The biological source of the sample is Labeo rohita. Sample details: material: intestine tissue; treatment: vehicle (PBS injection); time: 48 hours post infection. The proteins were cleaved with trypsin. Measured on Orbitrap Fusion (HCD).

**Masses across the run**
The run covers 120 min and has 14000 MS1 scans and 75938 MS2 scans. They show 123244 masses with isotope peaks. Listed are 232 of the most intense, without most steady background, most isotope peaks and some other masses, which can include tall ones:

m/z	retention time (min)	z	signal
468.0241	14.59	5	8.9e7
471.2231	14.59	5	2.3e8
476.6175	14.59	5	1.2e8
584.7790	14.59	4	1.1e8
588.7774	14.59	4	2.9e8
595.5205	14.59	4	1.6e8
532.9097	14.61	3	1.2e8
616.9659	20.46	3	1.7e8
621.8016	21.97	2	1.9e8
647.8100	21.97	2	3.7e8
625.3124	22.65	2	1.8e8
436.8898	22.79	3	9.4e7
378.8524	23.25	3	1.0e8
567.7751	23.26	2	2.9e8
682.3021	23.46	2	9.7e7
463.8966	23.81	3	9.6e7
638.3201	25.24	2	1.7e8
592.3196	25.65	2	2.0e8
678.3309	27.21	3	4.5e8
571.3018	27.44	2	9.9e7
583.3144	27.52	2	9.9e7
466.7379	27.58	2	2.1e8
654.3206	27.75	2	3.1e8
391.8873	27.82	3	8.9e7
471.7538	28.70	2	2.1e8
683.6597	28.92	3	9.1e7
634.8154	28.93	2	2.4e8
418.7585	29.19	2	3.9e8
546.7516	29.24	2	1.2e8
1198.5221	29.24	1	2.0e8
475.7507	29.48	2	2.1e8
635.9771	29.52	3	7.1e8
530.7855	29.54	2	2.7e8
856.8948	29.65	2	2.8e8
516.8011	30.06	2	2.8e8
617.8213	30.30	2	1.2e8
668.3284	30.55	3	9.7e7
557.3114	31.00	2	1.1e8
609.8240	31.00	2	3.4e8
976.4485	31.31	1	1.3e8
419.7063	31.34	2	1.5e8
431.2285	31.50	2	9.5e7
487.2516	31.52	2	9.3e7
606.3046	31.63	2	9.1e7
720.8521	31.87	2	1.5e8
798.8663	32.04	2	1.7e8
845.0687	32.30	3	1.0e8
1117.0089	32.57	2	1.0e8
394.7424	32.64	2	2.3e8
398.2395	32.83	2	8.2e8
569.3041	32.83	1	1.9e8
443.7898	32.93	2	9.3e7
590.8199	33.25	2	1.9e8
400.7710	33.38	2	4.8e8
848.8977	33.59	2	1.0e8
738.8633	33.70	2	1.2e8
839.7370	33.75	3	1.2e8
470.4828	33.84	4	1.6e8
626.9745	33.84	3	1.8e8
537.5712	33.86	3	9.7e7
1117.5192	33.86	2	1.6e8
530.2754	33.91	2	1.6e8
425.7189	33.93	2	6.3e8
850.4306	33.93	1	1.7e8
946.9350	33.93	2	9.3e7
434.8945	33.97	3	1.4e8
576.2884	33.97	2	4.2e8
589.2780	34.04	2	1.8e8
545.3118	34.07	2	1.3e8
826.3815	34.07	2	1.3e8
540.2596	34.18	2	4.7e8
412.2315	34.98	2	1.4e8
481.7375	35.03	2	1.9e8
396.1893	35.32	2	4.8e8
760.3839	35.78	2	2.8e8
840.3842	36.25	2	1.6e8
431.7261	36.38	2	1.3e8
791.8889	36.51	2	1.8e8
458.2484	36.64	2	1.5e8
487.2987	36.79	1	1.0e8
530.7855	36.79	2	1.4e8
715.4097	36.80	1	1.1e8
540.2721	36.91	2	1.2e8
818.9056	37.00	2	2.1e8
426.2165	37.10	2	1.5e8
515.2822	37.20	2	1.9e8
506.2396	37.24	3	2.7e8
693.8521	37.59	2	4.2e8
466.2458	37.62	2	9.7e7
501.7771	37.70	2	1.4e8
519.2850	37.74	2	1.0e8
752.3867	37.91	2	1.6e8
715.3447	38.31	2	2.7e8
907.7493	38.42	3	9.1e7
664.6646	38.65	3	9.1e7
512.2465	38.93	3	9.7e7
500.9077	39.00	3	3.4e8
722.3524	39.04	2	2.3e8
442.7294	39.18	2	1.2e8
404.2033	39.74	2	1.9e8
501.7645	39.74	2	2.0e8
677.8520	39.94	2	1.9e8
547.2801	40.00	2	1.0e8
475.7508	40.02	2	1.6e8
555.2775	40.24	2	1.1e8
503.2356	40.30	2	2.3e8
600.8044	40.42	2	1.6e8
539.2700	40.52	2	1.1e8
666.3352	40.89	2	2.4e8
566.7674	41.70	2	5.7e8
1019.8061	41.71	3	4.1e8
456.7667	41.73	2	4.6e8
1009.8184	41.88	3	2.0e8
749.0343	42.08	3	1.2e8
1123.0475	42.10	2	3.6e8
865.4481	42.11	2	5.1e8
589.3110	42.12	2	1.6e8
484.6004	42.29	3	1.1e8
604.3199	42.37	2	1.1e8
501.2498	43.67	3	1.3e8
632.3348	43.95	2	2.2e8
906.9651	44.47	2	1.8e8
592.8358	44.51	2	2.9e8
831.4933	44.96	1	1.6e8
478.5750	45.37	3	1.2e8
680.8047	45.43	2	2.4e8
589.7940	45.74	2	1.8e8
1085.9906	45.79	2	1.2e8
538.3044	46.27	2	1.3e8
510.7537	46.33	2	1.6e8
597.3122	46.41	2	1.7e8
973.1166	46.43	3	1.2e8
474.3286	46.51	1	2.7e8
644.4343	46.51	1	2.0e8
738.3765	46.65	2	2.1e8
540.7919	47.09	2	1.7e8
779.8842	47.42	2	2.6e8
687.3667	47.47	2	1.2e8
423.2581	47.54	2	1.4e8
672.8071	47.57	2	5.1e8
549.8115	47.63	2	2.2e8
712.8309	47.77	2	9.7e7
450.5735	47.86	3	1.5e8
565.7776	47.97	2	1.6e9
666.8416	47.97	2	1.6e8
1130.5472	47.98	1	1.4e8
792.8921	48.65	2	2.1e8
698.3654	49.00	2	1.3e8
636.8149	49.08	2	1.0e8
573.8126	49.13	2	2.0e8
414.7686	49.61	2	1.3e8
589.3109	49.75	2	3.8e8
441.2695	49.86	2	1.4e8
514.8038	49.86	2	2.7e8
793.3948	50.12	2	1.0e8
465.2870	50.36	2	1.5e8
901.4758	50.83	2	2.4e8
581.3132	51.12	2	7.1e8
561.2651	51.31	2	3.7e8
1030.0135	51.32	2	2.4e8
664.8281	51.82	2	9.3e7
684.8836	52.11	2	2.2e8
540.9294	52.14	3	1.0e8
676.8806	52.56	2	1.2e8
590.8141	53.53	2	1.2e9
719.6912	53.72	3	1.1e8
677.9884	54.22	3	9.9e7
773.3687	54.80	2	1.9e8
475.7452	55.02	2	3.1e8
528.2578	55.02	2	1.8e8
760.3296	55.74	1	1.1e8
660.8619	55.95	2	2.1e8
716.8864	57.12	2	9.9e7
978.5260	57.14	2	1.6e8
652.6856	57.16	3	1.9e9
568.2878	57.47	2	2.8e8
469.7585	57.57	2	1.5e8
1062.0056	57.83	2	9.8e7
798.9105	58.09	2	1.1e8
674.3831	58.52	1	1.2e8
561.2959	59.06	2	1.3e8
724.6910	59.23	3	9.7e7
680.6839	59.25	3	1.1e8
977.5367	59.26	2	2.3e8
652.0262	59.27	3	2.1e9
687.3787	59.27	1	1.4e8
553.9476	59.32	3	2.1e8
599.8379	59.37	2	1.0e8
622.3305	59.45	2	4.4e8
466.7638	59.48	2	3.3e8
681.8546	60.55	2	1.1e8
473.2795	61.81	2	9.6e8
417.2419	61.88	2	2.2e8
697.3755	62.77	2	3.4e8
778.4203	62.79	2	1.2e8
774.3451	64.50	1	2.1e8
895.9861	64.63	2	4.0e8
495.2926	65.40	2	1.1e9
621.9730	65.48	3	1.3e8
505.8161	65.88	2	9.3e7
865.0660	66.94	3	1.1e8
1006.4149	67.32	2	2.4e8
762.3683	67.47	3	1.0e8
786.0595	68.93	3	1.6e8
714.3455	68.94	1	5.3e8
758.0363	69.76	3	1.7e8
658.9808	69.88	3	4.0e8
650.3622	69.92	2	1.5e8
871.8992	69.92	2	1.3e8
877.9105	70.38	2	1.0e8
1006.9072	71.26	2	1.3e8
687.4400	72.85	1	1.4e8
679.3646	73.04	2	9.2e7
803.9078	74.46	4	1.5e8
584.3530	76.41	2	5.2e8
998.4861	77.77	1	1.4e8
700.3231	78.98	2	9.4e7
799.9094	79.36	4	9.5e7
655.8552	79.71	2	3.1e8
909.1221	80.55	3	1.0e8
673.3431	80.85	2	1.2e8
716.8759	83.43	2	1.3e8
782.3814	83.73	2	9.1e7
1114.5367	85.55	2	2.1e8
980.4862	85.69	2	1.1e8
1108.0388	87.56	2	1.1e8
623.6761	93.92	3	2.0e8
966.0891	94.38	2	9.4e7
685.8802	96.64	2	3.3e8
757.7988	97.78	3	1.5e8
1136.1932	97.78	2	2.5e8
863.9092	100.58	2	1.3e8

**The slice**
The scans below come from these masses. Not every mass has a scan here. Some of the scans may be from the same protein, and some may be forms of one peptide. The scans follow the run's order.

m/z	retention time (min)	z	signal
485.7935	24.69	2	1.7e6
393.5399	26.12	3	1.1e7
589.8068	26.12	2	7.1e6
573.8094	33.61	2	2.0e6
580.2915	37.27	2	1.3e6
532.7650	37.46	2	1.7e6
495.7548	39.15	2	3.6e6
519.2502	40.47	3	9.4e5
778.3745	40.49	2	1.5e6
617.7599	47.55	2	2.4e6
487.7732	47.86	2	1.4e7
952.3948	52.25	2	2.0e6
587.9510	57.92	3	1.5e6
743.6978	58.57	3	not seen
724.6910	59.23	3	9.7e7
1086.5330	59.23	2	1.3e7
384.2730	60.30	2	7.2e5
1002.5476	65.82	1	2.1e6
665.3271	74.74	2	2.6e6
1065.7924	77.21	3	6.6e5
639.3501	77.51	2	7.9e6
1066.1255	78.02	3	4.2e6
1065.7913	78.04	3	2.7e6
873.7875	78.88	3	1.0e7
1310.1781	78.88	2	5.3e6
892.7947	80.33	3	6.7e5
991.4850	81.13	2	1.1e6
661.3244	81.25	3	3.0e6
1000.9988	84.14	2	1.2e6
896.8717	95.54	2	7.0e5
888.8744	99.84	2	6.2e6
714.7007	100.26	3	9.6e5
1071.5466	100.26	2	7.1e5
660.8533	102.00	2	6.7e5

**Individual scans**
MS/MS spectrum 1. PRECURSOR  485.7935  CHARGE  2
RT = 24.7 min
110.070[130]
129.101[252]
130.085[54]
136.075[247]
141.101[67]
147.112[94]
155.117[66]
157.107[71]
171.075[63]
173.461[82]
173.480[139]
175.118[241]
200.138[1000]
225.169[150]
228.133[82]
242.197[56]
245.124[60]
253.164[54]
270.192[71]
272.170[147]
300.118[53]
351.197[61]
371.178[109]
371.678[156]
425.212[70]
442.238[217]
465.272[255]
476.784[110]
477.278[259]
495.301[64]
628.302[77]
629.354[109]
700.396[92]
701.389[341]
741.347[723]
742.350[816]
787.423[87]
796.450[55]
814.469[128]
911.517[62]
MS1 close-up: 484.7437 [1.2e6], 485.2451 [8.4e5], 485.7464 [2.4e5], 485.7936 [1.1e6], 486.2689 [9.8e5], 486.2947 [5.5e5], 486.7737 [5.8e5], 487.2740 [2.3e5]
Ions assigned:
701.389	y(6)
477.278	precursor-NH3++
175.118	y(1)
814.469	y(7)
476.784	precursor-H2O++
270.192	b(2)
157.107	y(1)-H2O
495.301	b(4)
351.197	y(6)++
245.124	y(2)-NH3
242.197	a(2)
796.450	b(7)
253.164	b(2)-NH3
Suggested sequence: RIPQTLSR
ID confidence: 98%

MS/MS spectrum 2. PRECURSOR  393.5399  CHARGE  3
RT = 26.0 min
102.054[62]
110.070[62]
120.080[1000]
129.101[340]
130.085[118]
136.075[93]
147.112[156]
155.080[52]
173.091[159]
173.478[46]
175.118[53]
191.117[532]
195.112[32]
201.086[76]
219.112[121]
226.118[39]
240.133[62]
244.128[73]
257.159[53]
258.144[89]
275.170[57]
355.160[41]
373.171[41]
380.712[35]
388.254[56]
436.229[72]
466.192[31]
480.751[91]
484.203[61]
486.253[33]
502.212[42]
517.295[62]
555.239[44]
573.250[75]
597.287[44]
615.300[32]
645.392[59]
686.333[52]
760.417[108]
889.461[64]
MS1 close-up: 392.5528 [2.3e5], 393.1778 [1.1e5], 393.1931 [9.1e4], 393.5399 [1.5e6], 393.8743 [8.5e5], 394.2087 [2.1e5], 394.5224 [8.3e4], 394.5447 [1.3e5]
Ions assigned:
120.080	immonium F
191.117	a(2)
129.101	y(1)-H2O
173.091	internal AE-CO
147.112	y(1)
219.112	b(2)
130.085	y(1)-NH3
760.417	y(6)
480.751	y(8)++
258.144	y(2)-NH3
201.086	internal AE
244.128	internal DK
436.229	y(7)-H2O++
889.461	y(7)
517.295	y(4)
102.054	immonium E
645.392	y(5)
275.170	y(2)
388.254	y(3)
257.159	y(2)-H2O
502.212	internal EDKE
373.171	internal EDK
355.160	internal EDK-H2O
380.712	y(6)++
486.253	internal DKEI
Suggested sequence: AFAEDKEIQK
ID confidence: 99%

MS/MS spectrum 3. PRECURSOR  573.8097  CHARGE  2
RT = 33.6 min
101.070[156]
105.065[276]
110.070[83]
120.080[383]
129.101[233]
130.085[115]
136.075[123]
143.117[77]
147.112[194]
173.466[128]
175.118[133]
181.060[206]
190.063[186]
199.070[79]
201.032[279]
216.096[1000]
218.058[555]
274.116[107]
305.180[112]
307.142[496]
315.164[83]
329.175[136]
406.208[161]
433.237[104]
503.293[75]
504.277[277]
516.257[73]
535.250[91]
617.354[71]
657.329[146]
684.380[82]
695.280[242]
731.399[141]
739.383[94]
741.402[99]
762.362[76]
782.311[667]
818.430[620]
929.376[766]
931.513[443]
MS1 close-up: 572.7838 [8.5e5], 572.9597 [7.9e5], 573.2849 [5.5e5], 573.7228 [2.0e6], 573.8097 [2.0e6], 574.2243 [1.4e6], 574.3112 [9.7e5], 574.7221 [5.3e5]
Ions assigned:
216.096	b(2)
818.430	y(8)
931.513	y(9)
504.277	y(5)
129.101	y(1)-H2O
147.112	y(1)
101.070	immonium Q
731.399	y(7)
130.085	y(1)-NH3
305.180	y(3)
433.237	y(4)
315.164	internal ISN
199.070	b(2)-NH3
617.354	y(6)
Suggested sequence: SQISNIAQASK
ID confidence: 99%

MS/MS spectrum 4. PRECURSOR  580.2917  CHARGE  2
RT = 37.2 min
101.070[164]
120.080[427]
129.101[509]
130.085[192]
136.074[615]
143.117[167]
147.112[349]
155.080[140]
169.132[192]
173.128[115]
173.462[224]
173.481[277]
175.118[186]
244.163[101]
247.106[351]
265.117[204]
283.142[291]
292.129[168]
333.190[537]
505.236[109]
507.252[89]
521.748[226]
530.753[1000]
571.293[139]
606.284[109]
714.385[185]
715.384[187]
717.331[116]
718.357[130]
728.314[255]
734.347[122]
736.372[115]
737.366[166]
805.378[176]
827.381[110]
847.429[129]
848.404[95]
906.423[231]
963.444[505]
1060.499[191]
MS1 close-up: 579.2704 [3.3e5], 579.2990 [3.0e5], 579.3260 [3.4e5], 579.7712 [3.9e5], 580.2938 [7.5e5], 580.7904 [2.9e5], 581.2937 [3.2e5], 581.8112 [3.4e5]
Ions assigned:
530.753	y(10)++
333.190	y(2)
129.101	y(1)-H2O
963.444	y(9)
147.112	y(1)
906.423	y(8)
521.748	y(10)-H2O++
130.085	y(1)-NH3
169.132	a(2)
1060.499	y(10)
805.378	y(7)
101.070	immonium Q
155.080	internal PG
734.347	y(6)
827.381	b(9)
606.284	y(5)
505.236	y(4)
Suggested sequence: VPGTAQTGDWK
ID confidence: 99%

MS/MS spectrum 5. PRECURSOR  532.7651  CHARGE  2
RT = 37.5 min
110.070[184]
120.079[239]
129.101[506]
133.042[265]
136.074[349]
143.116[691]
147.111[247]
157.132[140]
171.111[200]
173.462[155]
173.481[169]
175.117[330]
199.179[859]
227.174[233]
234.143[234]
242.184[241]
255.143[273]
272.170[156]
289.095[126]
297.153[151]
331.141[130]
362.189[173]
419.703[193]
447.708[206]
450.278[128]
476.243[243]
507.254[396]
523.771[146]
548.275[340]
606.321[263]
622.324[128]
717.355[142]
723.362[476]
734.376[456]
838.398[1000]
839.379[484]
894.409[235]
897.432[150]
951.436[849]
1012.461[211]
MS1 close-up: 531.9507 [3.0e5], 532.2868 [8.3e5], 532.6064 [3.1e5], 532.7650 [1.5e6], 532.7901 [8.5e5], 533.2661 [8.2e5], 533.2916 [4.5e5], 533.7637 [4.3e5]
Ions assigned:
951.436	y(8)
143.116	a(2)
129.101	y(1)-H2O
734.376	y(6)
507.254	y(4)
133.042	immonium C(cam)
606.321	y(5)
147.111	y(1)
894.409	y(7)
234.143	y(2)
447.708	y(7)++
171.111	b(2)
717.355	y(6)-NH3
331.141	b(3)
Suggested sequence: LGC[Carbamidomethyl]QVC[Carbamidomethyl]LSK
ID confidence: 99%

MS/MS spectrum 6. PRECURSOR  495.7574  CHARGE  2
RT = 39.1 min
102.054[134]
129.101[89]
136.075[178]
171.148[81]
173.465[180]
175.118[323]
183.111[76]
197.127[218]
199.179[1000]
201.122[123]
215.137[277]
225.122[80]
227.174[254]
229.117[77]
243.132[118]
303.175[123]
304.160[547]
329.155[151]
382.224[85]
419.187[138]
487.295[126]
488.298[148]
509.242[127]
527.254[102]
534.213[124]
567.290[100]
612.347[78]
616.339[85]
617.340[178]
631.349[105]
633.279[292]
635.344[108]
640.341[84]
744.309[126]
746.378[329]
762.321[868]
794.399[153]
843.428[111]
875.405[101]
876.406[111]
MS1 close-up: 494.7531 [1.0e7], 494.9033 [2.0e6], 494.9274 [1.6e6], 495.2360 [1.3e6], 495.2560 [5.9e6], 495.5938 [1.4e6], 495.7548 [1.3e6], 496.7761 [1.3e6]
Ions assigned: -
Suggested sequence: none found

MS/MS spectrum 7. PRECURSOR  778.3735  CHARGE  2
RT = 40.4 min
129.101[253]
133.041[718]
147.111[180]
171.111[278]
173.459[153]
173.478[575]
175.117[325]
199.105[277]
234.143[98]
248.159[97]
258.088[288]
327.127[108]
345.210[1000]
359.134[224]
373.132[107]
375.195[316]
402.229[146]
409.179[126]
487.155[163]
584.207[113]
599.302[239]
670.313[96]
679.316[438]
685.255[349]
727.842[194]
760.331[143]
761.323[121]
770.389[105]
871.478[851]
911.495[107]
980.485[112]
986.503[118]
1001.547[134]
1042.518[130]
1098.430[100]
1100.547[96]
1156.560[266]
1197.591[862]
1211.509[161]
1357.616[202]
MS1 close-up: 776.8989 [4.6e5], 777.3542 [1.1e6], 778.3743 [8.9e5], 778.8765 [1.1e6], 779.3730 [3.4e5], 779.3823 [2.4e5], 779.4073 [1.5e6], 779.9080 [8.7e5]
Ions assigned:
345.210	y(3)
1197.591	y(11)
871.478	y(8)
133.041	immonium C(cam)
679.316	y(12)++
685.255	b(6)
258.088	internal PC[Carbamidomethyl]
171.111	a(2)
199.105	b(2)
129.101	y(1)-H2O
599.302	y(11)++
359.134	b(3)
1357.616	y(12)
727.842	y(13)++
147.111	y(1)
487.155	internal C[Carbamidomethyl]PND
986.503	y(9)
584.207	internal PC[Carbamidomethyl]PND
327.127	internal PND
1098.430	b(10)
248.159	y(2)
1100.547	y(10)
670.313	y(12)-H2O++
Suggested sequence: TPC[Carbamidomethyl]PNDPQTSLPTK
ID confidence: 99%

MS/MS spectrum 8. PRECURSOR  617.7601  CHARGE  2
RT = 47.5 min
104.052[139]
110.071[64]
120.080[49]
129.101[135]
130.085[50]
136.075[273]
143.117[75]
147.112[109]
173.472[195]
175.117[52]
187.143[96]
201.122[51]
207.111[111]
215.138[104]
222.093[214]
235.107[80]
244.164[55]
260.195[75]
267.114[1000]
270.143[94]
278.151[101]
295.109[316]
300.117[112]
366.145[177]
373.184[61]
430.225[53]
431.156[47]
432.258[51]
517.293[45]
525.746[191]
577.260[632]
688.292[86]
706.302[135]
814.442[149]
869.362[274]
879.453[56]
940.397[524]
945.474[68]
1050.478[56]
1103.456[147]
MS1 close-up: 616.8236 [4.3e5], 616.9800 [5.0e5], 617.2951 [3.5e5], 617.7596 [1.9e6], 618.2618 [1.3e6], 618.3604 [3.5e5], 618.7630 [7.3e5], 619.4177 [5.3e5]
Ions assigned:
267.114	a(2)
577.260	y(5)
940.397	y(8)
295.109	b(2)
869.362	y(7)
136.075	immonium Y
366.145	b(3)
1103.456	y(9)
104.052	immonium M
129.101	y(1)-H2O
706.302	y(6)
300.117	internal PSD
207.111	internal YA-CO
147.112	y(1)
278.151	y(2)
688.292	y(6)-H2O
235.107	internal YA
130.085	y(1)-NH3
431.156	internal PSDM
Suggested sequence: MYAYEPSDMK
ID confidence: 99%

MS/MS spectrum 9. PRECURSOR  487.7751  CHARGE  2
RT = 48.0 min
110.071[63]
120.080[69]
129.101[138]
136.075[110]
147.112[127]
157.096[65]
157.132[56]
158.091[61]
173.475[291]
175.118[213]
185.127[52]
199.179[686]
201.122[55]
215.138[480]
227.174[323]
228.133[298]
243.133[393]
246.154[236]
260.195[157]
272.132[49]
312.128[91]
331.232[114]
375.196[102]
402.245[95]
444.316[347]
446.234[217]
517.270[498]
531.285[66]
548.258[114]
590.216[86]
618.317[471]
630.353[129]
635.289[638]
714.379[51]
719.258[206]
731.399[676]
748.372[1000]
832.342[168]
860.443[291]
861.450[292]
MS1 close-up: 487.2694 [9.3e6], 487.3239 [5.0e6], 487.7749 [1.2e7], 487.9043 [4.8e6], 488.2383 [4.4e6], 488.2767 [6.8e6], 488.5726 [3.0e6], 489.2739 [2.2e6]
Ions assigned:
748.372	y(6)
199.179	a(2)
635.289	y(5)
227.174	b(2)
861.450	y(7)
175.118	y(1)
548.258	y(4)
158.091	y(1)-NH3
Suggested sequence: LLLSNMQR
ID confidence: 95%
Likely interfering peptide: SSHYDELLAAEAR, charge 3, m/z 487.90; its peaks: y(2) 246.154, b(3) 312.128, y(3) 375.196, y(4) 446.234, y(5) 517.270, b(5) 590.216, y(6) 630.353, b(6) 719.258, b(7) 832.342

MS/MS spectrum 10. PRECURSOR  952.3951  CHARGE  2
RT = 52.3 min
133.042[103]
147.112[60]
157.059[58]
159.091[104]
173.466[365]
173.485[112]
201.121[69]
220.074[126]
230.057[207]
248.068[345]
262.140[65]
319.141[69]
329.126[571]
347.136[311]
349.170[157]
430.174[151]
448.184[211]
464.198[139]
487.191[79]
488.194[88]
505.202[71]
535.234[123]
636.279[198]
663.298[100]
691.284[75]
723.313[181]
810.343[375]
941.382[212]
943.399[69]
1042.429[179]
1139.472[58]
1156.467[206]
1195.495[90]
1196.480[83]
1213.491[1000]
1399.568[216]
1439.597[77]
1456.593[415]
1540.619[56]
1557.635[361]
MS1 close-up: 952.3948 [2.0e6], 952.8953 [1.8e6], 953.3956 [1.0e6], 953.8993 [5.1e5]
Ions assigned:
1213.491	y(12)
329.126	b(3)-H2O
1456.593	y(14)
810.343	y(8)
1557.635	y(15)
248.068	b(2)
347.136	b(3)
1399.568	y(13)
941.382	y(9)
448.184	b(4)
230.057	b(2)-H2O
1156.467	y(11)
636.279	y(6)
723.313	y(7)
1042.429	y(10)
349.170	y(3)
430.174	b(4)-H2O
464.198	y(4)
220.074	a(2)
535.234	y(5)
159.091	immonium W
133.042	a(1)
487.191	b(5)-H2O
691.284	b(6)
505.202	b(5)
319.141	a(3)
201.121	internal VT
262.140	y(2)
147.112	y(1)
1540.619	y(15)-NH3
Suggested sequence: C[Carbamidomethyl]SVTGWGNTMSSTADSDK
ID confidence: 99%

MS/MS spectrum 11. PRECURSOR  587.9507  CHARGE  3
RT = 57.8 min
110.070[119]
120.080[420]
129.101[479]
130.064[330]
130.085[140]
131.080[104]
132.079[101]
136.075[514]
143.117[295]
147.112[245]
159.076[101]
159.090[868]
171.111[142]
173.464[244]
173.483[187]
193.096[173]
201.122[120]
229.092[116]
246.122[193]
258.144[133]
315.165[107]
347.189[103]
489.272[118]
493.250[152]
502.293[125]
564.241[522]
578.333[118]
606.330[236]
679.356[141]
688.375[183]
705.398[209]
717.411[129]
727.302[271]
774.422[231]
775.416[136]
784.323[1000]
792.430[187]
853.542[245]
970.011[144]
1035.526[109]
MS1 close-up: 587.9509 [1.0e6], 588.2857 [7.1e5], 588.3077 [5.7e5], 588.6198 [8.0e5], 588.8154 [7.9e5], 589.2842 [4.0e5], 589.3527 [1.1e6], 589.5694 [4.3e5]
Ions assigned:
784.323	y(7)
159.090	immonium W
564.241	y(5)
136.075	immonium Y
129.101	y(1)-H2O
143.117	internal GI-CO
727.302	y(6)
147.112	y(1)
606.330	b(6)
774.422	b(8)-H2O
705.398	b(7)
792.430	b(8)
688.375	b(7)-NH3
493.250	b(5)
171.111	internal GI
130.085	y(1)-NH3
258.144	y(2)-H2O
110.070	immonium H
578.333	a(6)
1035.526	b(10)
347.189	y(3)
Suggested sequence: GQLHGIVSWGYGC[Carbamidomethyl]AEK
ID confidence: 99%

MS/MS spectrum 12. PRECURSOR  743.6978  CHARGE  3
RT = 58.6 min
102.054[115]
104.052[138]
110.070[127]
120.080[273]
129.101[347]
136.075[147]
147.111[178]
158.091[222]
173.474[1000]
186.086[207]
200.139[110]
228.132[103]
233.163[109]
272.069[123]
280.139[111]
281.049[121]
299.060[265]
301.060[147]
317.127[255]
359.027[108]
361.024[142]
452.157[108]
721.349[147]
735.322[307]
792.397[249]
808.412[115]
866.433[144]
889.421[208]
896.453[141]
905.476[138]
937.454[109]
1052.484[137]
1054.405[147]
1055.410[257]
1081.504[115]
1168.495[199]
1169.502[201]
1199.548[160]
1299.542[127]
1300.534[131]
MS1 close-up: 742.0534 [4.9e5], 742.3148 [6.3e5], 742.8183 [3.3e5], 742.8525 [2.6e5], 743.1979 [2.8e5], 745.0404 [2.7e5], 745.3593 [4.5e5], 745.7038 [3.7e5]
Ions assigned:
129.101	y(1)-H2O
120.080	immonium F
792.397	b(7)
147.111	y(1)
905.476	b(8)
110.070	immonium H
808.412	y(7)
1081.504	y(10)
102.054	immonium E
200.139	a(2)
937.454	y(8)
228.132	b(2)
Suggested sequence: [Carbamidomethyl]-LGEHNIAINEGSEQFIDSAK
ID confidence: 35%
Also possible: another sequence or form (65%)

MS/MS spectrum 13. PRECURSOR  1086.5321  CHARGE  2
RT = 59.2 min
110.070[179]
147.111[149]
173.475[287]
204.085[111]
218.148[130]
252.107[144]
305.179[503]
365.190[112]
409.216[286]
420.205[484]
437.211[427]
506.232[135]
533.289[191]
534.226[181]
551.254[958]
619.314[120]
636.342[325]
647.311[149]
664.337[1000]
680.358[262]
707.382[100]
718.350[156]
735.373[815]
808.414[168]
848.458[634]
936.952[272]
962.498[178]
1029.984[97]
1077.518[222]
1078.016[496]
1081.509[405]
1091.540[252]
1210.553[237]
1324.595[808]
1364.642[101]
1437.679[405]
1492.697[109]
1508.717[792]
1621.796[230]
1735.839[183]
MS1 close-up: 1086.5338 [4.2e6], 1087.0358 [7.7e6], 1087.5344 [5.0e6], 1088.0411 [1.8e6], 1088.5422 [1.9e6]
Ions assigned:
664.337	b(6)
551.254	b(5)
735.373	b(7)
1324.595	y(12)
1508.717	y(14)
848.458	b(8)
305.179	y(3)
1078.016	precursor-NH3++
420.205	y(4)
437.211	b(4)
1081.509	y(10)
1437.679	y(13)
636.342	a(6)
409.216	a(4)
936.952	y(17)++
680.358	y(6)
1091.540	b(10)
1210.553	y(11)
1621.796	y(15)
1077.518	precursor-H2O++
533.289	y(5)
1735.839	y(16)
534.226	b(5)-NH3
110.070	immonium H
962.498	b(9)
808.414	y(7)
718.350	b(7)-NH3
147.111	y(1)
647.311	b(6)-NH3
252.107	internal HN
218.148	y(2)
365.190	internal HNI
1492.697	b(14)
1364.642	b(13)
707.382	a(7)
1029.984	y(19)++
Suggested sequence: LGEHNIAINEGSEQFIDSAK
ID confidence: 99%

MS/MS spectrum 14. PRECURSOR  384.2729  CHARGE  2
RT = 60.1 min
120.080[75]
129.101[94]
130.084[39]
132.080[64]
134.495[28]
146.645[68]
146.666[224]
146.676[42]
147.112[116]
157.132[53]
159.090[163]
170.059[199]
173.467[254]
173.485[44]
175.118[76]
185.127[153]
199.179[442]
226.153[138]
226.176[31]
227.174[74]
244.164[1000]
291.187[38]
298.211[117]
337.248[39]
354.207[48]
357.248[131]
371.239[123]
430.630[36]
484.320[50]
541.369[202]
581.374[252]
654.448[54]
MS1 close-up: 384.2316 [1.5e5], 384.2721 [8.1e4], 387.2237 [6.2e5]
Ions assigned:
244.164	y(2)
199.179	a(2)
541.369	y(5)
185.127	internal IA
226.153	y(2)-H2O
357.248	y(3)
298.211	b(3)
147.112	y(1)
129.101	y(1)-H2O
227.174	b(2)
654.448	y(6)
157.132	internal IA-CO
130.084	y(1)-NH3
Suggested sequence: LIALLPK
ID confidence: 99%

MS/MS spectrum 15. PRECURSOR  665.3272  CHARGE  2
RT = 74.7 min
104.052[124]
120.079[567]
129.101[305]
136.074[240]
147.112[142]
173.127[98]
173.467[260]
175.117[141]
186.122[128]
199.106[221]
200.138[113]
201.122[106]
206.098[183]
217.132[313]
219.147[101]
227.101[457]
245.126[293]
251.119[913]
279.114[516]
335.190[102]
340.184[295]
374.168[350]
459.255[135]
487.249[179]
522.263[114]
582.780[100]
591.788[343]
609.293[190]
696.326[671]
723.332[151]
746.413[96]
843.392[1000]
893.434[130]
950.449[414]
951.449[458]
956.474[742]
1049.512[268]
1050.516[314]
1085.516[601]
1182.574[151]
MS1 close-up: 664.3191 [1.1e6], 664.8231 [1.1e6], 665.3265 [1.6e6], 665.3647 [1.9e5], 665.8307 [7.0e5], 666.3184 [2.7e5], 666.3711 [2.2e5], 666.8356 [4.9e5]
Ions assigned:
843.392	y(7)
956.474	y(8)
696.326	y(6)
1085.516	y(9)
120.079	immonium F
227.101	internal PE
374.168	b(3)
591.788	y(10)++
217.132	a(2)
340.184	internal PEL
245.126	b(2)
136.074	immonium Y
199.106	internal PE-CO
609.293	y(5)
487.249	b(4)
1182.574	y(10)
175.117	y(1)
459.255	a(4)
522.263	y(4)
582.780	y(10)-H2O++
Suggested sequence: FPELFSSSPYR
ID confidence: 99%
Likely interfering peptide: MFVGGLSWDTSK, charge 2, m/z 664.32; its peaks: y(1) 147.112, b(2) 279.114, y(3) 335.190, y(8) 893.434, y(9) 950.449, y(10) 1049.512

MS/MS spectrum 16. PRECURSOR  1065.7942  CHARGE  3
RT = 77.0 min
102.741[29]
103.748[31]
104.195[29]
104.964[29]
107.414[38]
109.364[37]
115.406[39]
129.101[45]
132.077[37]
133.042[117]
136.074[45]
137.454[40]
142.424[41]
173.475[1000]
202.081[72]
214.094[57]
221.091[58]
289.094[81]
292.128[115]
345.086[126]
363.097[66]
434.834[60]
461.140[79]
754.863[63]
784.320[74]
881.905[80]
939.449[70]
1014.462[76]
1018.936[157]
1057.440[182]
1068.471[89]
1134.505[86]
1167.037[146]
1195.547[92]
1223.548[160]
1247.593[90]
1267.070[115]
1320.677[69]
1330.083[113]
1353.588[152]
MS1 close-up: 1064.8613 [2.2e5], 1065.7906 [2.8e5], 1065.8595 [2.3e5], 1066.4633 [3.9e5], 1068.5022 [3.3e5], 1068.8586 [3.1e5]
Ions assigned:
1057.440	y(9)
1223.548	y(23)++
1018.936	y(18)++
345.086	b(3)-H2O
133.042	immonium C(cam)
1267.070	y(24)++
1068.471	y(19)++
289.094	internal GC[Carbamidomethyl]A
461.140	internal C[Carbamidomethyl]QGD
784.320	y(7)
202.081	internal SGG
363.097	b(3)
136.074	immonium Y
129.101	y(1)-H2O
Suggested sequence: DSC[Carbamidomethyl]QGDSGGPVVC[Carbamidomethyl]N[Deamidated]GQLHGIVSWGYGC[Carbamidomethyl]AEK
ID confidence: 45%
Also possible: DSC[Carbamidomethyl]QGDSGGPVVC[Carbamidomethyl]NGQ[Deamidated]LHGIVSWGYGC[Carbamidomethyl]AEK (10%); another sequence or form (45%)
The site of the modification is ambiguous.

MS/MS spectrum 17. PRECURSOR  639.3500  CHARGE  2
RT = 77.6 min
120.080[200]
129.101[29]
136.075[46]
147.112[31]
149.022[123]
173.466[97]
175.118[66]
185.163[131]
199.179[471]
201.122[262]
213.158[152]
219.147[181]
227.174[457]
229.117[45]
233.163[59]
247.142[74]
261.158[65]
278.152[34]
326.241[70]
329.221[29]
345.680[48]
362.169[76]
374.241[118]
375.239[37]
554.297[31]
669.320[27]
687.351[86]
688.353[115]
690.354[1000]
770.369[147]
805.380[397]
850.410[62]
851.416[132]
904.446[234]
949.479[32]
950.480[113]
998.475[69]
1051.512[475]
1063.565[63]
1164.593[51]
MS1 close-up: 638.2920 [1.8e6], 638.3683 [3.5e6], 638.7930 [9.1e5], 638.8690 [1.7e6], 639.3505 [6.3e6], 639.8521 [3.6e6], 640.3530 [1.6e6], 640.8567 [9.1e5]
Ions assigned:
690.354	y(6)
1051.512	y(9)
199.179	a(2)
227.174	b(2)
805.380	y(7)
201.122	internal TV
904.446	y(8)
120.080	immonium F
219.147	internal FV-CO
374.241	b(3)
362.169	internal FVD
247.142	internal FV
175.118	y(1)
261.158	internal LF
233.163	internal LF-CO
1164.593	y(10)
345.680	y(6)++
Suggested sequence: ILFVDPSMTVR
ID confidence: 99%
Likely interfering peptide: VLIVYPWTQR, charge 2, m/z 637.87; its peaks: b(2) 213.158, b(3) 326.241, y(5) 687.351, y(6) 850.410, y(7) 949.479

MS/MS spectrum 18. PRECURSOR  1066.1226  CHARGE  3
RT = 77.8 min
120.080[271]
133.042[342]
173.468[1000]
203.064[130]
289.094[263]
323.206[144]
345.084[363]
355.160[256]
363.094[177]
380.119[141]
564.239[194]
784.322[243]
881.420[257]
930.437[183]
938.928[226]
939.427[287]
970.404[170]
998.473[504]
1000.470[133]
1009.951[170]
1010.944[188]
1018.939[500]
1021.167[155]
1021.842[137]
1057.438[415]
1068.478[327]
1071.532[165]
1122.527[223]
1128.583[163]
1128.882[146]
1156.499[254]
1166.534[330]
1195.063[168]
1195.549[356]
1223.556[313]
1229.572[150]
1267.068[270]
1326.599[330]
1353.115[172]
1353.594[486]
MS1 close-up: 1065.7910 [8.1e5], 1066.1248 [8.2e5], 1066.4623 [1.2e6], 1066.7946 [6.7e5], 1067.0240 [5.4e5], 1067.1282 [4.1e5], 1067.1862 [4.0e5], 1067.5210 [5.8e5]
Ions assigned:
1018.939	y(18)++
1057.438	y(9)
345.084	b(3)-H2O
133.042	immonium C(cam)
1166.534	y(21)++
1326.599	y(12)
1068.478	y(19)++
1223.556	y(23)++
939.427	y(17)++ isotope
1267.068	y(24)++
289.094	internal C[Carbamidomethyl]Q
881.420	y(16)++
1156.499	y(10)
784.322	y(7)
938.928	y(17)++
564.239	y(5)
363.094	b(3)
1353.115	y(26)++
970.404	y(8)
1009.951	y(18)-H2O++
1195.063	y(22)++
203.064	b(2)
Suggested sequence: DSC[Carbamidomethyl]QGDSGGPVVC[Carbamidomethyl]N[Deamidated]GQLHGIVSWGYGC[Carbamidomethyl]AEK with an M+1 precursor
ID confidence: 90%

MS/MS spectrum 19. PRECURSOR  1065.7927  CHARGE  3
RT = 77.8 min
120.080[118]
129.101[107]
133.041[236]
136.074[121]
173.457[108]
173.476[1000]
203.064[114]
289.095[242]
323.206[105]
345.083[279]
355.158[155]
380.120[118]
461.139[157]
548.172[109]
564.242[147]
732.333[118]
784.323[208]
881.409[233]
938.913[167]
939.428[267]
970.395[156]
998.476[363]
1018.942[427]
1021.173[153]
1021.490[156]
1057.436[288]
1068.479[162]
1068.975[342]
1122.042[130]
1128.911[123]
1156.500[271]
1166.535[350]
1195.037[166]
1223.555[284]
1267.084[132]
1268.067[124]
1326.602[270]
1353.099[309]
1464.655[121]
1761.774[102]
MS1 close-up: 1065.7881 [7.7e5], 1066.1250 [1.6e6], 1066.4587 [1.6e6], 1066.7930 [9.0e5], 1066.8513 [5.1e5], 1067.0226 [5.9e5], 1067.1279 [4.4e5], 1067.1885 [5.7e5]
Ions assigned:
1018.942	y(18)++
1166.535	y(21)++
1068.975	y(19)++ isotope
1353.099	y(26)++
1057.436	y(9)
1223.555	y(23)++
345.083	b(3)-H2O
1156.500	y(10)
1326.602	y(12)
289.095	internal C[Carbamidomethyl]Q
133.041	immonium C(cam)
881.409	y(16)++
784.323	y(7)
938.913	y(17)++
1195.037	y(22)++
1068.479	y(19)++
461.139	internal C[Carbamidomethyl]QGD
970.395	y(8)
564.242	y(5)
1267.084	y(24)++
136.074	immonium Y
732.333	y(13)++
203.064	b(2)
548.172	b(5)
129.101	y(1)-H2O
Suggested sequence: DSC[Carbamidomethyl]QGDSGGPVVC[Carbamidomethyl]N[Deamidated]GQLHGIVSWGYGC[Carbamidomethyl]AEK
ID confidence: 95%

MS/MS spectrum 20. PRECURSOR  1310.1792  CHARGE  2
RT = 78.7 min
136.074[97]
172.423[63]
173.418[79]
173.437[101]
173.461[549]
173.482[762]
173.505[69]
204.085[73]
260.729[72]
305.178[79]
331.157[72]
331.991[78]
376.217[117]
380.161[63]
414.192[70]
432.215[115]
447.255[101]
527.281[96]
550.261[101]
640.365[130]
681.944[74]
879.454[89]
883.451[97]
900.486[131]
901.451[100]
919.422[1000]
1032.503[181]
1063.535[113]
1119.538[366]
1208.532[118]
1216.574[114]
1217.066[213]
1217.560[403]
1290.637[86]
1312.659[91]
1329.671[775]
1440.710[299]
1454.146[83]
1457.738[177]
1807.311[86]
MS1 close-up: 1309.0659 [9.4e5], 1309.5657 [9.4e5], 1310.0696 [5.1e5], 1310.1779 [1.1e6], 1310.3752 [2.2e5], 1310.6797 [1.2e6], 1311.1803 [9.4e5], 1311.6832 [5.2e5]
Ions assigned:
919.422	y(10)
1329.671	y(14)
1119.538	y(12)
1440.710	y(15)-NH3
1032.503	y(11)
1457.738	y(15)
900.486	b(9)
640.365	b(7)-H2O
376.217	y(4)
1063.535	b(10)
447.255	y(5)
136.074	immonium Y
883.451	b(9)-NH3
527.281	b(6)-H2O
1312.659	y(14)-NH3
305.178	y(3)
331.157	internal STAA
Suggested sequence: LSTAATLNQYVQPISLPSGC[Carbamidomethyl]AAAGTK
ID confidence: 90%

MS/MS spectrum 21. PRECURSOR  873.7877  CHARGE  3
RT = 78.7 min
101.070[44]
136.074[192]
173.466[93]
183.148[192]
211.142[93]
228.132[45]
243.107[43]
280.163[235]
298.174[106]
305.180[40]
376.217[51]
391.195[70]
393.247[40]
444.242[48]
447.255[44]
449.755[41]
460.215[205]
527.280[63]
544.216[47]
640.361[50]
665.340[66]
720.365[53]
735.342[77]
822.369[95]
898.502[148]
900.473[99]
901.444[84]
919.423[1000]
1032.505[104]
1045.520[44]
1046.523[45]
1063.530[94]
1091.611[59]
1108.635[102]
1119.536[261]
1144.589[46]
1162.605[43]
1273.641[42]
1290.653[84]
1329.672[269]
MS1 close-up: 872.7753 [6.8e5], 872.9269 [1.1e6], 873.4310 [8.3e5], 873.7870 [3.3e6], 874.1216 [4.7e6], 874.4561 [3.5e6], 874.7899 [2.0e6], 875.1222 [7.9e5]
The same neutral mass as scan 20, in a different charge state and at about the same time. The peaks in common include that scan's b(10), y(3), y(4), y(5), y(10), y(11), y(12) and y(14).
Ions assigned:
919.423	y(10)
1329.672	y(14)
1119.536	y(12)
280.163	internal PIS-H2O
460.215	y(10)++
183.148	internal PI-CO
136.074	immonium Y
298.174	internal PIS
1032.505	y(11)
900.473	b(9)
822.369	y(9)
1063.530	b(10)
211.142	internal PI
1290.653	b(12)
735.342	y(8)
391.195	internal QYV
665.340	y(14)++
527.280	b(6)-H2O
720.365	y(15)-H2O++
376.217	y(4)
640.361	b(7)-H2O
444.242	b(5)
544.216	internal PSGC[Carbamidomethyl]AA
1144.589	b(11)-H2O
1046.523	b(10)-H2O isotope
228.132	internal LN
447.255	y(5)
101.070	immonium Q
1045.520	b(10)-H2O
243.107	internal NQ
1162.605	b(11)
1273.641	b(12)-NH3
305.180	y(3)
Suggested sequence: LSTAATLNQYVQPISLPSGC[Carbamidomethyl]AAAGTK
ID confidence: 99%

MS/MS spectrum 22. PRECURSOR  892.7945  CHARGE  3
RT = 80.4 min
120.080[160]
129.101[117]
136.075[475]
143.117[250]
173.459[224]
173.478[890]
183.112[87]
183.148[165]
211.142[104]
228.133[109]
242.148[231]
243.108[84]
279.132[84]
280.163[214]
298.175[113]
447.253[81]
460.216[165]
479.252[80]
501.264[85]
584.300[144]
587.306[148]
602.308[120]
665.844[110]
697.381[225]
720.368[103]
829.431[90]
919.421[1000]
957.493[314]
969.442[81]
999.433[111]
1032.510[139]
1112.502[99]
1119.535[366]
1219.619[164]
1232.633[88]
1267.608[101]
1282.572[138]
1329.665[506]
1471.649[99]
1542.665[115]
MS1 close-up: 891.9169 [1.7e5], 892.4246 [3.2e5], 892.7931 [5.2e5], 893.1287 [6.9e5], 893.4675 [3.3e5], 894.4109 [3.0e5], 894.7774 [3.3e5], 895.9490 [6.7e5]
Ions assigned: -
Suggested sequence: no reliable match

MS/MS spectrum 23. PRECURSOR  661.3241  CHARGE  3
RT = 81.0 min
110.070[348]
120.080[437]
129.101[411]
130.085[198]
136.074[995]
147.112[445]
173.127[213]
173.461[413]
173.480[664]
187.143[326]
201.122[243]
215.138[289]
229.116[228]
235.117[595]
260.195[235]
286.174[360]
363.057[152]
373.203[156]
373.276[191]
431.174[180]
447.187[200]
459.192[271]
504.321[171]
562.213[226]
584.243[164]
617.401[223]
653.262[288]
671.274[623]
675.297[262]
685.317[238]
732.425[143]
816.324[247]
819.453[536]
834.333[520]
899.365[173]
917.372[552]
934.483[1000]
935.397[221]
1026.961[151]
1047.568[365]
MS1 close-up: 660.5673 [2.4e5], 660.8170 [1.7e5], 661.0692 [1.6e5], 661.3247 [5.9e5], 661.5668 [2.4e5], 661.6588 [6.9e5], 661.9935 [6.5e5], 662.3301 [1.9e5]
Ions assigned:
934.483	y(8)
136.074	immonium Y
671.274	b(6)
235.117	b(2)
917.372	b(8)-H2O
819.453	y(7)
834.333	b(7)
147.112	y(1)
120.080	immonium F
129.101	y(1)-H2O
1047.568	y(9)
110.070	immonium H
187.143	y(3)++
215.138	internal TL
653.262	b(6)-H2O
459.192	b(8)-H2O++
816.324	b(7)-H2O
201.122	internal LD-CO
260.195	y(2)
229.116	internal LD
617.401	y(5)
447.187	internal PSFD
130.085	y(1)-NH3
373.276	y(3)
431.174	internal LDSD
504.321	y(4)
584.243	b(5)
732.425	y(6)
Suggested sequence: HPSFDSYTLDSDIMLIK
ID confidence: 99%

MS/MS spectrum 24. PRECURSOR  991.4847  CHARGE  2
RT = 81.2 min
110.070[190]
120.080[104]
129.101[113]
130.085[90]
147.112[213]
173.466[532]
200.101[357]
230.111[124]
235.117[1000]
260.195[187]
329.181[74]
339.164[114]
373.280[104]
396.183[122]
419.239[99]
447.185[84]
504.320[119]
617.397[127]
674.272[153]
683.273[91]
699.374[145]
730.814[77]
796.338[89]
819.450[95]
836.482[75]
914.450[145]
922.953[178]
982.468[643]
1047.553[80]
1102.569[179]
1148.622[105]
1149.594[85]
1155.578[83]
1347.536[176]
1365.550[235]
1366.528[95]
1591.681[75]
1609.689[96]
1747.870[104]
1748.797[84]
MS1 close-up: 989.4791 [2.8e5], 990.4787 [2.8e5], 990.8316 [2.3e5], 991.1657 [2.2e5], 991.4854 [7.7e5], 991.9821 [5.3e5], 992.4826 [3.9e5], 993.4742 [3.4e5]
Same neutral mass as scan 23, in a different charge state and at about the same time. Shared peaks include scan 23's b(2), y(1), y(2), y(3), y(4), y(5), y(7) and y(9).
Ions assigned:
235.117	b(2)
982.468	precursor-H2O++
1365.550	b(12)
147.112	y(1)
110.070	immonium H
260.195	y(2)
922.953	y(16)++
1347.536	b(12)-H2O
674.272	b(12)-H2O++
914.450	y(16)-NH3++
617.397	y(5)
504.320	y(4)
129.101	y(1)-H2O
1148.622	y(10)
120.080	immonium F
1747.870	y(15)
373.280	y(3)
1609.689	b(14)
819.450	y(7)
683.273	b(12)++
130.085	y(1)-NH3
796.338	b(14)-H2O++
447.185	internal PSFD
1047.553	y(9)
730.814	b(13)-H2O++
1591.681	b(14)-H2O
Suggested sequence: HPSFDSYTLDSDIMLIK
ID confidence: 99%

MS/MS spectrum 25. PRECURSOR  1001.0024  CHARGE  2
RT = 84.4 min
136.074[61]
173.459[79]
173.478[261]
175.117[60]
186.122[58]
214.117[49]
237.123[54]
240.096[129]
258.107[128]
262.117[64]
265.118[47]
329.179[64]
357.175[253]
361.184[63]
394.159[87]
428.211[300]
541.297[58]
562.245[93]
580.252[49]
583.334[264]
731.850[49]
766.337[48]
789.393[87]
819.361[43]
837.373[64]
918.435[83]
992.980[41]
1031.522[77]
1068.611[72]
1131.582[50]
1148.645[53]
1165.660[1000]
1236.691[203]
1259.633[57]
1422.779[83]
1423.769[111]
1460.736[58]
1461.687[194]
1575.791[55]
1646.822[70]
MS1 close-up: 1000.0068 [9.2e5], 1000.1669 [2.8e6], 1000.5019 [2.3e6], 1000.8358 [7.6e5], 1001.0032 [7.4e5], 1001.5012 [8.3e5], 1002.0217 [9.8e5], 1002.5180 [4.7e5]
Ions assigned: -
Suggested sequence: none found

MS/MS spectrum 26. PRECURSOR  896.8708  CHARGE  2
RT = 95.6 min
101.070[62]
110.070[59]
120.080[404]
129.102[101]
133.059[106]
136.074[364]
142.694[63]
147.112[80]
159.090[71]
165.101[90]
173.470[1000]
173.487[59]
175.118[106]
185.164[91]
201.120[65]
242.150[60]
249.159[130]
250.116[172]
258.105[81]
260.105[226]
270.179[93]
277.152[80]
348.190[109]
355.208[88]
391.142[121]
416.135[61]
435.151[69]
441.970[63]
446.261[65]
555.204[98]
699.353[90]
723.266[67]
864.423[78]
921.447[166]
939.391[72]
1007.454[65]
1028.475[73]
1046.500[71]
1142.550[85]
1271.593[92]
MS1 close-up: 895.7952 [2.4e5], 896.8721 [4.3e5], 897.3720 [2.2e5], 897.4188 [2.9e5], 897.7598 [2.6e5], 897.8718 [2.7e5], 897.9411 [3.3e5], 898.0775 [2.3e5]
Ions assigned:
120.080	immonium F
260.105	b(2)
391.142	b(3)
133.059	y(1)
555.204	y(5)
939.391	b(7)
159.090	immonium W
435.151	internal ADTM[Oxidation]
723.266	y(7)-H2O
101.070	immonium Q
Suggested sequence: VC[Carbamidomethyl]MFSQWIADTM[Oxidation]SSN
ID confidence: 90%

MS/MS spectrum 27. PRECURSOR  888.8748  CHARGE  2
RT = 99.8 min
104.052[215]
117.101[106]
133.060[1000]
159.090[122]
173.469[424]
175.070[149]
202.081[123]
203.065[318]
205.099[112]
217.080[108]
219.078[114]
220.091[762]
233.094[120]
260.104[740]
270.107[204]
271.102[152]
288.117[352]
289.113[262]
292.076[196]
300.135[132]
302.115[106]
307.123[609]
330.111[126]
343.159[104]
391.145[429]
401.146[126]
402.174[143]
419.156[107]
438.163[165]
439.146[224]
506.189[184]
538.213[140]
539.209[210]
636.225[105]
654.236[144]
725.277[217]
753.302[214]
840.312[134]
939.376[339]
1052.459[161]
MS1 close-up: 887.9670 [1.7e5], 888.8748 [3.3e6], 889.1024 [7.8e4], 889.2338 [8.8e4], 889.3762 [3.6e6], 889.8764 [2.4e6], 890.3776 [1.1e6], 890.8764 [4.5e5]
Against scan 26, this peptide measures about 15.99 Da lighter. Recurring here: that scan's b(2), b(3), b(7) and y(1). Shifted by that mass: that scan's y(5) to 539.209.
Ions assigned:
133.060	y(1)
220.091	y(2)
260.104	b(2)
307.123	y(3)
391.145	b(3)
288.117	internal ADT
939.376	b(7)
203.065	y(2)-NH3
289.113	y(3)-H2O
439.146	internal C[Carbamidomethyl]MF
725.277	y(7)
104.052	immonium M
753.302	b(6)
539.209	y(5)
270.107	internal ADT-H2O
292.076	internal C[Carbamidomethyl]M
438.163	y(4)
1052.459	b(8)
175.070	internal SS
654.236	y(6)
402.174	internal SQW
538.213	b(4)
202.081	y(2)-H2O
159.090	immonium W
233.094	internal TM
219.078	internal MS
205.099	internal TM-CO
217.080	internal DT
419.156	internal ADTM
636.225	y(6)-H2O
Suggested sequence: VC[Carbamidomethyl]MFSQWIADTMSSN
ID confidence: 99%

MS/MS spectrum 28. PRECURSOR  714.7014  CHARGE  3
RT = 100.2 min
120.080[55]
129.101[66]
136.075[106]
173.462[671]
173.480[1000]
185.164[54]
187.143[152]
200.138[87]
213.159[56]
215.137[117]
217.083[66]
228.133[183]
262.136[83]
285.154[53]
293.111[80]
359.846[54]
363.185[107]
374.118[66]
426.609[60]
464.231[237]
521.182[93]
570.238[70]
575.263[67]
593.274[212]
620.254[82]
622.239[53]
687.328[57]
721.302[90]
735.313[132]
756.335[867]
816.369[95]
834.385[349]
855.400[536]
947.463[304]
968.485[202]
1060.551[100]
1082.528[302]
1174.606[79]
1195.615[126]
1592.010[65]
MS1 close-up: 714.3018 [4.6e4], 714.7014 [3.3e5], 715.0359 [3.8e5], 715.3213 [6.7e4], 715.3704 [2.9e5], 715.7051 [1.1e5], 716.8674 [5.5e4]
Ions assigned:
756.335	y(6)
855.400	y(7)
834.385	b(7)
947.463	b(8)
1082.528	y(9)
464.231	y(4)
593.274	y(5)
968.485	y(8)
228.133	internal LN
187.143	a(2)
735.313	b(6)
1195.615	y(10)
215.137	b(2)
363.185	y(3)
136.075	immonium Y
1060.551	b(9)
816.369	b(7)-H2O
521.182	internal DEEF
200.138	internal LN-CO
262.136	y(2)
293.111	internal YE
570.238	b(5)-H2O
575.263	y(5)-H2O
129.101	y(1)-H2O
374.118	internal DEE
213.159	internal VI
120.080	immonium F
185.164	internal VI-CO
Suggested sequence: LTDEEFVILNLVYETTDK
ID confidence: 99%

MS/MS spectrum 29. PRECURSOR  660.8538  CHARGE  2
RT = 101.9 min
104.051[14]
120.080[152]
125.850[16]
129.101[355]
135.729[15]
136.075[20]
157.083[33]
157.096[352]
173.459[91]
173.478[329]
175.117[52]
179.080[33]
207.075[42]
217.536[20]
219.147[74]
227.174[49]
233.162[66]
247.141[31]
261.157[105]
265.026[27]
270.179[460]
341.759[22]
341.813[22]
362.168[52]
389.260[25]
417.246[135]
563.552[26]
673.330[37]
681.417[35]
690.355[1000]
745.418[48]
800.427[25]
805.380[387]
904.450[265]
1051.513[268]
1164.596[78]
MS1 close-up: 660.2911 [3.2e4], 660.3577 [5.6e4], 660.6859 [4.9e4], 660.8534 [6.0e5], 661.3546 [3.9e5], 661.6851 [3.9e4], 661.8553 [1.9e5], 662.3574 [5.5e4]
Relative to scan 17, this peptide measures about 43.01 Da heavier. Recurring here: scan 17's y(1), y(6), y(7), y(8), y(9) and y(10). Shifted by that mass: scan 17's b(2) to 270.179, b(3) to 417.246.
Ions assigned:
690.355	y(6)
270.179	b(2)
805.380	y(7)
129.101	a(1)
157.096	b(1)
1051.513	y(9)
904.450	y(8)
120.080	immonium F
417.246	b(3)
261.157	internal LF
1164.596	y(10)
219.147	internal FV-CO
233.162	internal LF-CO
175.117	y(1)
362.168	internal FVD
673.330	y(6)-NH3
247.141	internal FV
104.051	immonium M
Suggested sequence: [Carbamyl]-ILFVDPSMTVR
ID confidence: 90%

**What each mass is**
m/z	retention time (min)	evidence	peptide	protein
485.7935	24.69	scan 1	RIPQTLSR	Serine threonine-phosphatase 1 regulatory subunit 10-like protein (A0A498MTQ7)
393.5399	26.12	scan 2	AFAEDKEIQK	Serine threonine-phosphatase 1 regulatory subunit 10-like protein (A0A498MTQ7)
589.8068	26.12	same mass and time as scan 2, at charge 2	AFAEDKEIQK	Serine threonine-phosphatase 1 regulatory subunit 10-like protein (A0A498MTQ7)
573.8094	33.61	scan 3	SQISNIAQASK	Calcium-activated chloride channel regulator 4A (A0ABQ8M1L8)
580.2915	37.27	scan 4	VPGTAQTGDWK	Calcium-activated chloride channel regulator 4A (A0ABQ8M1L8)
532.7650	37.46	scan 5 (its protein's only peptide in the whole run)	LGC[Carbamidomethyl]QVC[Carbamidomethyl]LSK	2Fe-2S ferredoxin-type domain-containing protein (A0ABQ8MDI6) (rests on one peptide)
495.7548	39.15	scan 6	no label	-
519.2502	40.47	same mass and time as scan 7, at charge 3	TPC[Carbamidomethyl]PNDPQTSLPTK	Calcium-activated chloride channel regulator 4A (A0ABQ8M1L8)
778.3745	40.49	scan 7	TPC[Carbamidomethyl]PNDPQTSLPTK	Calcium-activated chloride channel regulator 4A (A0ABQ8M1L8)
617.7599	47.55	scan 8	MYAYEPSDMK	Serine threonine-phosphatase 1 regulatory subunit 10-like protein (A0A498MTQ7)
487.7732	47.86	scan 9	LLLSNMQR	Serine threonine-phosphatase 1 regulatory subunit 10-like protein (A0A498MTQ7)
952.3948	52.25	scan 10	C[Carbamidomethyl]SVTGWGNTMSSTADSDK	trypsin (A0A498NBA2)
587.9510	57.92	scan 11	GQLHGIVSWGYGC[Carbamidomethyl]AEK	trypsin (A0A498NBA2)
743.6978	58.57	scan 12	[Carbamidomethyl]-LGEHNIAINEGSEQFIDSAK (only a guess)	trypsin (A0A498NBA2), if the peptide is right
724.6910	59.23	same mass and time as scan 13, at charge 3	LGEHNIAINEGSEQFIDSAK	trypsin (A0A498NBA2)
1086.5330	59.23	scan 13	LGEHNIAINEGSEQFIDSAK	trypsin (A0A498NBA2)
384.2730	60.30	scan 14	LIALLPK	Calcium-activated chloride channel regulator 4A (A0ABQ8M1L8)
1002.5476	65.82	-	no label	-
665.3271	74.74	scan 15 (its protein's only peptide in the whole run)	FPELFSSSPYR	Ciliary neurotrophic factor receptor subunit alpha (A0ABQ8MBH6) (rests on one peptide)
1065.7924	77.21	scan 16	DSC[Carbamidomethyl]QGDSGGPVVC[Carbamidomethyl]N[Deamidated]GQLHGIVSWGYGC[Carbamidomethyl]AEK (only a guess)	trypsin (A0A498NBA2), if the peptide is right
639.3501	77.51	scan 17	ILFVDPSMTVR	Serine threonine-phosphatase 1 regulatory subunit 10-like protein (A0A498MTQ7)
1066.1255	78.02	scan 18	DSC[Carbamidomethyl]QGDSGGPVVC[Carbamidomethyl]N[Deamidated]GQLHGIVSWGYGC[Carbamidomethyl]AEK with an M+1 precursor	trypsin (A0A498NBA2)
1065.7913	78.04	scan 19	DSC[Carbamidomethyl]QGDSGGPVVC[Carbamidomethyl]N[Deamidated]GQLHGIVSWGYGC[Carbamidomethyl]AEK	trypsin (A0A498NBA2)
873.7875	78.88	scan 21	LSTAATLNQYVQPISLPSGC[Carbamidomethyl]AAAGTK	trypsin (A0A498NBA2)
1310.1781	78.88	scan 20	LSTAATLNQYVQPISLPSGC[Carbamidomethyl]AAAGTK	trypsin (A0A498NBA2)
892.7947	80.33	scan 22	no label	-
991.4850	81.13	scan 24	HPSFDSYTLDSDIMLIK	trypsin (A0A498NBA2)
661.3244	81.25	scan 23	HPSFDSYTLDSDIMLIK	trypsin (A0A498NBA2)
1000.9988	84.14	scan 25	no label	-
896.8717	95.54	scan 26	VC[Carbamidomethyl]MFSQWIADTM[Oxidation]SSN	trypsin (A0A498NBA2)
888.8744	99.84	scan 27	VC[Carbamidomethyl]MFSQWIADTMSSN	trypsin (A0A498NBA2)
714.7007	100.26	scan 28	LTDEEFVILNLVYETTDK	Serine threonine-phosphatase 1 regulatory subunit 10-like protein (A0A498MTQ7)
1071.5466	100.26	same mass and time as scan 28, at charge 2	LTDEEFVILNLVYETTDK	Serine threonine-phosphatase 1 regulatory subunit 10-like protein (A0A498MTQ7)
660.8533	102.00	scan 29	[Carbamyl]-ILFVDPSMTVR	Serine threonine-phosphatase 1 regulatory subunit 10-like protein (A0A498MTQ7)

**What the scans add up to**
- Scans 1, 2, 8, 9, 17, 28 and 29: 6 peptides of Serine threonine-phosphatase 1 regulatory subunit 10-like protein (ROHU_025156, A0A498MTQ7). These scans cover residues 841-848, 892-919, 931-941 and 952-969 of its 978 residues.
- Scans 3, 4, 7 and 14: 4 peptides of Calcium-activated chloride channel regulator 4A (H4Q32_012922, A0ABQ8M1L8). These scans cover residues 197-210, 362-368, 548-558 and 840-850 of its 898 residues.
- Scans 10, 11, 13, 18, 19, 20, 21, 23, 24, 26 and 27: 7 peptides of trypsin (ROHU_005027, A0A498NBA2). These scans cover residues 70-89, 93-153, 190-219 and 228-242 of its 242 residues. Scans 12 and 16 may belong here too.